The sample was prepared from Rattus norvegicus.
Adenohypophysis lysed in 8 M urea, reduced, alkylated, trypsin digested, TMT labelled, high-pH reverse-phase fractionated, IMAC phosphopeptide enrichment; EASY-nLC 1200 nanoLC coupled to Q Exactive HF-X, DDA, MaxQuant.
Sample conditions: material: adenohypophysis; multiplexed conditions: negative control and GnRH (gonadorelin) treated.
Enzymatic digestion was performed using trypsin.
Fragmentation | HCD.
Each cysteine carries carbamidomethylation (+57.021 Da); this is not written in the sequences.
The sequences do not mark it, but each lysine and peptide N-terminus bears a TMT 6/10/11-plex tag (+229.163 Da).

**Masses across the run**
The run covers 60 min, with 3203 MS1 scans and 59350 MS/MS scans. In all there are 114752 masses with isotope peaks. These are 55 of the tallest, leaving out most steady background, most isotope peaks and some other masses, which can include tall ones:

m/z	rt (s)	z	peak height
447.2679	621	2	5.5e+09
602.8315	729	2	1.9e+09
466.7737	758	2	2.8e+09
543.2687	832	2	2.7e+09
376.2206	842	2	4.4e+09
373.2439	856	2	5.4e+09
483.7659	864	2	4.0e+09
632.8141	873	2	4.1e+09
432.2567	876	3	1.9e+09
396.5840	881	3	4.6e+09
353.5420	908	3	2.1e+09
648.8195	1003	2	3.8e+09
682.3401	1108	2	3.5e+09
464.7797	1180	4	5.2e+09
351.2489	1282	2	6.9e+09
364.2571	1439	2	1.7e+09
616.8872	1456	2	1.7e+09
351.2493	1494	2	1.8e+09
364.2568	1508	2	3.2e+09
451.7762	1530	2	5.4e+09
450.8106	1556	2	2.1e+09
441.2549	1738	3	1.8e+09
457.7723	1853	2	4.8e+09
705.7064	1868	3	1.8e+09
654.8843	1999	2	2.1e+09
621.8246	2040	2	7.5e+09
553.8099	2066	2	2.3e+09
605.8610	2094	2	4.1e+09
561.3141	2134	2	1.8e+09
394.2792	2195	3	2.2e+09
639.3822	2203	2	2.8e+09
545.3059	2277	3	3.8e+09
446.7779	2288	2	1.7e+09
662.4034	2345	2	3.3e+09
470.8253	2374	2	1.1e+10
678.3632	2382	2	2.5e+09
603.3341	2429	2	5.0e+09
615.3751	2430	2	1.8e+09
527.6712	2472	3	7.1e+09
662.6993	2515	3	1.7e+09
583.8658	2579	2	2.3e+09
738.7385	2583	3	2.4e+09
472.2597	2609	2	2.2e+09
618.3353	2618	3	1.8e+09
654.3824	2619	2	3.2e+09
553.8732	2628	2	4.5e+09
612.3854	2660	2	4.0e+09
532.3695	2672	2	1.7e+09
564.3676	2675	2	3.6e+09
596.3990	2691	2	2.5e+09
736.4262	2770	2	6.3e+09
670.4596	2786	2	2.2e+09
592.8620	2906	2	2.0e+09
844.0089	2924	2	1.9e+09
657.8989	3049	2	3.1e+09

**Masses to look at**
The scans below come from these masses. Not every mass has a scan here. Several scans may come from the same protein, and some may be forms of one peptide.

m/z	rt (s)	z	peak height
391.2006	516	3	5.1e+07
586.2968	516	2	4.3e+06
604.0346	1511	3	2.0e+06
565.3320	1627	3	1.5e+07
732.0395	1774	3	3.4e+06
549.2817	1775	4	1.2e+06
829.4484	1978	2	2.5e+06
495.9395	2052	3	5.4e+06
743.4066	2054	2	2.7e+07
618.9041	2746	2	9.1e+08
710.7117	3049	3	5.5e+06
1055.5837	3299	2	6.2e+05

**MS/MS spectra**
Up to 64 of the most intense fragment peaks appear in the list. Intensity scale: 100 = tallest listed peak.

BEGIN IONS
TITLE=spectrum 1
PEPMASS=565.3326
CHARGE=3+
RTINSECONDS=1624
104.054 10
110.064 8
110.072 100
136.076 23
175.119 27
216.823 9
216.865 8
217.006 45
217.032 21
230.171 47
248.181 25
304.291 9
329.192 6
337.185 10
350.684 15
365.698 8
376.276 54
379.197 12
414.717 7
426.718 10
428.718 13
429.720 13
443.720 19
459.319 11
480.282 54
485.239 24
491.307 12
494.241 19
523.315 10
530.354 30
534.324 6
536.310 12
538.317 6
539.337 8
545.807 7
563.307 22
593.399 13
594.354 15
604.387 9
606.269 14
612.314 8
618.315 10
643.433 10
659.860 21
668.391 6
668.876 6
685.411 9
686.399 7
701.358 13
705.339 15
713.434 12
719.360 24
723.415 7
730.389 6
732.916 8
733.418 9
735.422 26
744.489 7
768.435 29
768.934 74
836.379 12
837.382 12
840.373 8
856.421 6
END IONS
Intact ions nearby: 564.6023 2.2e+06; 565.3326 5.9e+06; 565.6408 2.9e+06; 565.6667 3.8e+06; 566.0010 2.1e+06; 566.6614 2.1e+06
Hits:
  EKQDMLDK (confidence 95%)
Peak identities: 376.276 y(1), 491.307 y(2), 604.387 y(3), 735.422 y(4), 668.391 y(7)^2, 480.282 b(4)^2, 545.807 b(5)^2, 659.860 b(7)^2, 104.054 immonium M, 230.171 cleaved tag

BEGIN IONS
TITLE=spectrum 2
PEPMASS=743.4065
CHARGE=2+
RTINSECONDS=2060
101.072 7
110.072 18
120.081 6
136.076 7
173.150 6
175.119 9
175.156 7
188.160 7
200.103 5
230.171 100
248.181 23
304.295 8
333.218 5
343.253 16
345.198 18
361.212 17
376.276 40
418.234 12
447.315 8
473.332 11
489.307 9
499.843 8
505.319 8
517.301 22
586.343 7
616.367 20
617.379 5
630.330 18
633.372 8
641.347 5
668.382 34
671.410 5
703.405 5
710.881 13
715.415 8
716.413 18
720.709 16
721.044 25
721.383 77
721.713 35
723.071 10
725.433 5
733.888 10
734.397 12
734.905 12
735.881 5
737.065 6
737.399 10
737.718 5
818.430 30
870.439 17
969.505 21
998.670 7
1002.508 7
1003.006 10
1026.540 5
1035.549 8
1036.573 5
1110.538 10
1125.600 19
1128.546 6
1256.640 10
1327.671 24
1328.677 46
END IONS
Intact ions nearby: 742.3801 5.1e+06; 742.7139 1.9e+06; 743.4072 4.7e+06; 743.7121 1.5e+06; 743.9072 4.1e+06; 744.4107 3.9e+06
Hits:
  MGVVSDYEK (confidence 99%)
Peak identities: 376.276 y(1), 505.319 y(2), 668.382 y(3), 870.439 y(5), 969.505 y(6), 1125.600 y(8), 361.212 b(1), 418.234 b(2), 517.301 b(3), 616.367 b(4), 703.405 b(5), 818.430 b(6), 1110.538 b(8), 333.218 a(1), 489.307 a(3), 734.397 prec-18^2, 136.076 immonium Y, 230.171 cleaved tag, 734.905 prec-18^2 iso1

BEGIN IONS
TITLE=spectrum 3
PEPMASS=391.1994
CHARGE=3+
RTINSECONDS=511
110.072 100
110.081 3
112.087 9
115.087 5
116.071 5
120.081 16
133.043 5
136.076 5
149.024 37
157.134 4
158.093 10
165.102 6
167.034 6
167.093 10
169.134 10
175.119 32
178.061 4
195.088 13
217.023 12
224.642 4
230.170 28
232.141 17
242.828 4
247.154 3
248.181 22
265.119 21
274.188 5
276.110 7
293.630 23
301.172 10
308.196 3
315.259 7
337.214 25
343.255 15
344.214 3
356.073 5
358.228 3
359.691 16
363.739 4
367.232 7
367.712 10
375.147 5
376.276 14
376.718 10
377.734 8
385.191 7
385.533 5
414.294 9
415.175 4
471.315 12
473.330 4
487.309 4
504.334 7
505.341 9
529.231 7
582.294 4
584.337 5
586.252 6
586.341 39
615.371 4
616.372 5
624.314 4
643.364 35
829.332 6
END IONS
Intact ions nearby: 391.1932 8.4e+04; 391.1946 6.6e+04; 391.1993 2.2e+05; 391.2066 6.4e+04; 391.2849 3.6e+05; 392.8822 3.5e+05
Hits:
  IAGDGHCGR (confidence 99%)
Peak identities: 175.119 y(1), 232.141 y(2), 529.231 y(4), 265.119 y(4)^2, 586.252 y(5), 293.630 y(5)^2, 829.332 y(8), 415.175 y(8)^2, 343.255 b(1), 414.294 b(2), 471.315 b(3), 586.341 b(4), 643.364 b(5), 158.093 y(1)-17, 375.147 y(3)-17, 315.259 a(1), 615.371 a(5), 167.093 int GH-28, 195.088 int GH, 110.072 immonium H, 112.087 immonium R-17, 133.043 immonium C(cam), 230.170 cleaved tag

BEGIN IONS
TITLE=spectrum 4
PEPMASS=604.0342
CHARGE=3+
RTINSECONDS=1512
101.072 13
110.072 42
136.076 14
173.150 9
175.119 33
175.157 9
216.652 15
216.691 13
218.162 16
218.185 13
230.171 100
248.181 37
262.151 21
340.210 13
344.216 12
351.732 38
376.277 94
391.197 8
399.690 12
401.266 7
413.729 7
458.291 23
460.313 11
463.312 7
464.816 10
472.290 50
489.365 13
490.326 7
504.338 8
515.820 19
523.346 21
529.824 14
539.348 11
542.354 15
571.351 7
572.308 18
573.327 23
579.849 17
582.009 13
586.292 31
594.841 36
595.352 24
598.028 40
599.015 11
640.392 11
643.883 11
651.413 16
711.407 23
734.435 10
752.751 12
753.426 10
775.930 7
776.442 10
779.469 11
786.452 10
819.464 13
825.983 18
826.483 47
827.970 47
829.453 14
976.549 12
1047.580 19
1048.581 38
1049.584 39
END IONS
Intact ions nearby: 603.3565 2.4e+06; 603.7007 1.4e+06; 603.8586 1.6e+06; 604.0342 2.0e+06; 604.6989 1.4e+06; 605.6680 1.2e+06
Hits:
  KDVTQQQFK via the M+1 peak (confidence 99%)
Peak identities: 376.277 y(1), 523.346 y(2), 651.413 y(3), 779.469 y(4), 351.732 b(2)^2, 401.266 b(3)^2, 515.820 b(5)^2, 579.849 b(6)^2, 643.883 b(7)^2, 598.028 prec-17^3, 101.072 immonium Q, 230.171 cleaved tag

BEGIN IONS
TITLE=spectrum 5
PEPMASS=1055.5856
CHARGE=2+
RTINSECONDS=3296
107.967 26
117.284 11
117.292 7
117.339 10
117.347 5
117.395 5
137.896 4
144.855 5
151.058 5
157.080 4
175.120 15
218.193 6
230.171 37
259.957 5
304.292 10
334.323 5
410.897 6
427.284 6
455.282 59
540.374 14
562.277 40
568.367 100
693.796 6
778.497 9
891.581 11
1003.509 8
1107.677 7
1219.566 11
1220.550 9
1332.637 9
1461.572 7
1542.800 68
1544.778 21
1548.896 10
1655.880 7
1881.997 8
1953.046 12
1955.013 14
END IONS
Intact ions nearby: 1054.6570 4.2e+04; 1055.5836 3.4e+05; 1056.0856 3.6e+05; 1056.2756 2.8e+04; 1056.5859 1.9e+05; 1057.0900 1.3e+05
Hits: unassigned

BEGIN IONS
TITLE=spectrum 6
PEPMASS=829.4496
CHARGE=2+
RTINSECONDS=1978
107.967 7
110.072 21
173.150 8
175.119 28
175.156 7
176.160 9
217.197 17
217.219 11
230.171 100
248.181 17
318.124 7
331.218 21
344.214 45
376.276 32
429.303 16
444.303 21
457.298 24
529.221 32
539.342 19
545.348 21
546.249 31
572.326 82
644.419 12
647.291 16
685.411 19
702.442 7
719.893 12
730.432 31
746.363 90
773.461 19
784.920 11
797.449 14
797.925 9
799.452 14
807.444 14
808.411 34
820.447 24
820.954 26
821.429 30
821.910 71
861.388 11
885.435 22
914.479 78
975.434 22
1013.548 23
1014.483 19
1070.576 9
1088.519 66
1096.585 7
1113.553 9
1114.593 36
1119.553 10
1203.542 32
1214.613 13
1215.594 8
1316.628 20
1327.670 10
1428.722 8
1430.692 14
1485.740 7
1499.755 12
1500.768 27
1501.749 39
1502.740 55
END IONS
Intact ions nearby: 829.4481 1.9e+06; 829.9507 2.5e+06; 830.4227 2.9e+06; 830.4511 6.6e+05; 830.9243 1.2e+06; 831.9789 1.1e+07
Hits:
  TLTVEGCEYK (confidence 99%)
Peak identities: 376.276 y(1), 539.342 y(2), 885.435 y(5), 1014.483 y(6), 1113.553 y(7), 1214.613 y(8), 1327.670 y(9), 331.218 b(1), 444.303 b(2), 545.348 b(3), 644.419 b(4), 773.461 b(5), 1119.553 b(8), 820.447 prec-18^2, 230.171 cleaved tag, 820.954 prec-18^2 iso1
Likely co-fragmented peptide: NIDINDVTPNCR, 2+, precursor 830.42. Ions: 175.119 y(1), 457.298 b(2), 546.249 y(4), 572.326 b(3), 647.291 y(5), 685.411 b(4), 746.363 y(6), 799.452 b(5), 861.388 y(7), 914.479 b(6), 975.434 y(8), 1013.548 b(7), 1088.519 y(9), 1114.593 b(8), 1203.542 y(10), 1316.628 y(11)

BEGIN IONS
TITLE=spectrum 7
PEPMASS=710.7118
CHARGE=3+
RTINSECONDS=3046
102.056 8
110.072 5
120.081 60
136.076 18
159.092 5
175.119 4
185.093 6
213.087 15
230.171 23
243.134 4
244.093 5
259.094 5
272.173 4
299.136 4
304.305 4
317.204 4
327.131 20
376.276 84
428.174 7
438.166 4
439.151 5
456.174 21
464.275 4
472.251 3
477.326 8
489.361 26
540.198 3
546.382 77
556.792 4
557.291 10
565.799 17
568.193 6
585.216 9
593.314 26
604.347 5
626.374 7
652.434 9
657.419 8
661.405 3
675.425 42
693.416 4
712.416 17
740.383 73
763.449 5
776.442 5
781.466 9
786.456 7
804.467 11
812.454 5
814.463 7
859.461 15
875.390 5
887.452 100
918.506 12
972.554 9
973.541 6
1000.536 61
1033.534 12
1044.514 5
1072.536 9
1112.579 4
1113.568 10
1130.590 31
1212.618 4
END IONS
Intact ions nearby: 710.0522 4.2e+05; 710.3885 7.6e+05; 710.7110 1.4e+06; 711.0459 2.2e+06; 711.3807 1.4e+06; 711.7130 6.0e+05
Hits:
  SFEFFLPDNEEGLK (confidence 99%)
Peak identities: 376.276 y(1), 489.361 y(2), 546.382 y(3), 675.425 y(4), 804.467 y(5), 918.506 y(6), 1033.534 y(7), 1130.590 y(8), 565.799 y(8)^2, 317.204 b(1), 464.275 b(2), 593.314 b(3), 740.383 b(4), 887.452 b(5), 1000.536 b(6), 1212.618 b(8), 657.419 y(4)-18, 786.456 y(5)-18, 1112.579 y(8)-18, 1113.568 y(8)-17, 556.792 y(8)-18^2, 557.291 y(8)-17^2, 859.461 a(5), 185.093 int PD-28, 213.087 int PD, 244.093 int NE, 259.094 int EE, 327.131 int PDN, 456.174 int PDNE, 585.216 int PDNEE, 102.056 immonium E, 120.081 immonium F, 230.171 cleaved tag

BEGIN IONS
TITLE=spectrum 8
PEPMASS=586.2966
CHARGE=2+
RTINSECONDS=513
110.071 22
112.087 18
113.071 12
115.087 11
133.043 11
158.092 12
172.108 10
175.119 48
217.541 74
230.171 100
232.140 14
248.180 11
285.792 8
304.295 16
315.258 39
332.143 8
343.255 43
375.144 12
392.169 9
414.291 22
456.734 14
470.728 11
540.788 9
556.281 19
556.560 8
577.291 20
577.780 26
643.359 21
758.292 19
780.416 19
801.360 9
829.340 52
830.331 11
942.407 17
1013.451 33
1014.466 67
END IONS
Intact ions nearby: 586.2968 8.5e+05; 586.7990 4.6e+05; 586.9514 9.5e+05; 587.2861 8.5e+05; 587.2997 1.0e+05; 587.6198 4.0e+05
Same neutral mass as scan 3, at another charge and at about the same time. Recurring here: that scan's b(1), b(2), b(5), y(1), y(2) and y(8).
Hits:
  IAGDGHCGR (confidence 99%)
Peak identities: 175.119 y(1), 232.140 y(2), 392.169 y(3), 758.292 y(7), 829.340 y(8), 343.255 b(1), 414.291 b(2), 643.359 b(5), 780.416 b(6), 470.728 b(7)^2, 158.092 y(1)-17, 375.144 y(3)-17, 315.258 a(1), 577.291 prec-18^2, 577.780 prec-17^2, 110.071 immonium H, 112.087 immonium R-17, 133.043 immonium C(cam), 230.171 cleaved tag

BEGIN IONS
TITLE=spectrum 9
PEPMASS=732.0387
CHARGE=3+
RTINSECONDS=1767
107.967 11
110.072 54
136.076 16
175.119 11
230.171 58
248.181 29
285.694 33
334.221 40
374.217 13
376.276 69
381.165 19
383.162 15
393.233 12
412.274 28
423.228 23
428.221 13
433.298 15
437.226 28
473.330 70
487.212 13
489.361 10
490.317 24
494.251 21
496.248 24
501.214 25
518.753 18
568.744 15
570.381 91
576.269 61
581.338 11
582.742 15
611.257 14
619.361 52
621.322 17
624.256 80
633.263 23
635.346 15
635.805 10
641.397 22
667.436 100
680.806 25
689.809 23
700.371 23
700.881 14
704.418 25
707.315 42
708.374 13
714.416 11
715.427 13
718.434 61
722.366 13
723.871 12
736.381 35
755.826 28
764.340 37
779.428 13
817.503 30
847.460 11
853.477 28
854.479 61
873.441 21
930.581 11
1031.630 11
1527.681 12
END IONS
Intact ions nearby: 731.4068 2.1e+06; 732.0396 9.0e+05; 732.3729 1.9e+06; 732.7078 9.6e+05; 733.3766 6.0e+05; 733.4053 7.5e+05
Hits:
  YNQTHYDFDNPPPK (confidence 99%)
Peak identities: 376.276 y(1), 473.330 y(2), 570.381 y(3), 285.694 y(3)^2, 667.436 y(4), 334.221 y(4)^2, 393.233 b(1), 736.381 b(4), 873.441 b(5), 437.226 b(5)^2, 518.753 b(6)^2, 576.269 b(7)^2, 707.315 b(9)^2, 1527.681 b(10), 764.340 b(10)^2, 428.221 b(5)-18^2, 755.826 b(10)-17^2, 110.072 immonium H, 136.076 immonium Y, 230.171 cleaved tag

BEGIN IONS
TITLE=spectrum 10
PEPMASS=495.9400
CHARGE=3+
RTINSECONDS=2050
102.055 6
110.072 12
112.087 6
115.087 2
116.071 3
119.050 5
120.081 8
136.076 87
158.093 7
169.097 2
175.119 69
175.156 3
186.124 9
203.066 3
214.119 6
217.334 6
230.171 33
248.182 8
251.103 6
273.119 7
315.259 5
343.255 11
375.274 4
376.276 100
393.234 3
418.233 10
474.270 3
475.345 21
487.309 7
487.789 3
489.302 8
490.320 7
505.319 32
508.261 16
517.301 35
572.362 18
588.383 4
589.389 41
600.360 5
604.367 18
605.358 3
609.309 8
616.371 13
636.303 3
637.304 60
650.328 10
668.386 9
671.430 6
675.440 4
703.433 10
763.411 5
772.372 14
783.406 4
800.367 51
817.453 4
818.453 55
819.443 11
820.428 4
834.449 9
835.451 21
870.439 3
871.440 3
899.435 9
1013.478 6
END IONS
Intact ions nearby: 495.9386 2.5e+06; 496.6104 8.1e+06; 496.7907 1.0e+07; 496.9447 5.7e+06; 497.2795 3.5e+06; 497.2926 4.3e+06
Same neutral mass as scan 2, at another charge and at about the same time. Shared peaks include that scan's b(2), b(3), b(4), y(1), y(2), y(3) and y(5).
Hits:
  MGVVSDYEK (confidence 99%)
Peak identities: 376.276 y(1), 505.319 y(2), 668.386 y(3), 783.406 y(4), 870.439 y(5), 418.233 b(2), 517.301 b(3), 616.371 b(4), 487.309 y(2)-18, 489.302 a(3), 102.055 immonium E, 136.076 immonium Y, 230.171 cleaved tag, 871.440 y(5) iso1
Likely co-fragmented peptide: YDEYVNVK, 3+, precursor 496.61. Ions: 475.345 y(2), 508.261 b(2), 589.389 y(3), 637.304 b(3), 800.367 b(4), 899.435 b(5), 1013.478 b(6)

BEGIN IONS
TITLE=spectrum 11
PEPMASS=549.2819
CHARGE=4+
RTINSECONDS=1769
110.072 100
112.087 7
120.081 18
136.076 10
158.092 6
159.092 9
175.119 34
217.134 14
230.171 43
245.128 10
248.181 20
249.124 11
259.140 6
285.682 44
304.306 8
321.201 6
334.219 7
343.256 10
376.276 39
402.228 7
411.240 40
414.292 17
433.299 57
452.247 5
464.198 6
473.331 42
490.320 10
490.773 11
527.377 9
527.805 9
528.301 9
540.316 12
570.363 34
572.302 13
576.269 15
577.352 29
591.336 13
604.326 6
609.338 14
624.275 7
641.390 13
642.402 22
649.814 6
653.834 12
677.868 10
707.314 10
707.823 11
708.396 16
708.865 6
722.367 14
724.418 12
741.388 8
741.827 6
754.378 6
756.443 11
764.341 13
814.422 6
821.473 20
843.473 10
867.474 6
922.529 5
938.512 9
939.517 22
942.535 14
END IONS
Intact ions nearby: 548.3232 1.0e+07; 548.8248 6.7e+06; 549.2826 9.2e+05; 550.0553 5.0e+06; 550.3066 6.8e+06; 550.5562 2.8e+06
Same neutral mass as scan 9, in a different charge state and at about the same time. The peaks in common include that scan's b(7)^2, b(9)^2, b(10)^2, y(1), y(2) and y(4)^2.
Hits:
  YNQTHYDFDNPPPK (confidence 90%)
Peak identities: 376.276 y(1), 473.331 y(2), 334.219 y(4)^2, 576.269 b(7)^2, 649.814 b(8)^2, 707.314 b(9)^2, 764.341 b(10)^2, 110.072 immonium H, 120.081 immonium F, 136.076 immonium Y, 230.171 cleaved tag

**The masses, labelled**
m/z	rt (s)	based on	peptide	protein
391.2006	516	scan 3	IAGDGHCGR	Uba5
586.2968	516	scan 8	IAGDGHCGR	Uba5
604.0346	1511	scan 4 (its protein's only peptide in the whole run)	KDVTQQQFK via the M+1 peak	Psme4 (rests on one peptide)
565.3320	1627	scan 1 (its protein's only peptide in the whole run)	EKQDMLDK	Swi5 (rests on one peptide)
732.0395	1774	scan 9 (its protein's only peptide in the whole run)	YNQTHYDFDNPPPK	Cactin (rests on one peptide)
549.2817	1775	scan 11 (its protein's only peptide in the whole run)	YNQTHYDFDNPPPK	Cactin (rests on one peptide)
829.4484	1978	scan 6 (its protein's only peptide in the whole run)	TLTVEGCEYK	Psme4 (rests on one peptide)
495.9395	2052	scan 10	MGVVSDYEK	Uba5
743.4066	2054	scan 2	MGVVSDYEK	Uba5
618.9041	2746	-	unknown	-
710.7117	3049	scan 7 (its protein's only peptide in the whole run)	SFEFFLPDNEEGLK	Pfkfb4 (rests on one peptide)
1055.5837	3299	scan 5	unknown	-

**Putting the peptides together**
- Scans 2, 3, 8 and 10: 2 peptides of Ubiquitin-like modifier-activating enzyme 5 (Uba5, Q5M7A4). These scans cover residues 27-35 and 60-68 of its 403 residues.
- Scans 4 and 6: 2 peptides of Proteasome activator complex subunit 4 (Psme4, A0A0G2KAX0). These scans cover residues 974-983 and 1039-1047 of its 1865 residues.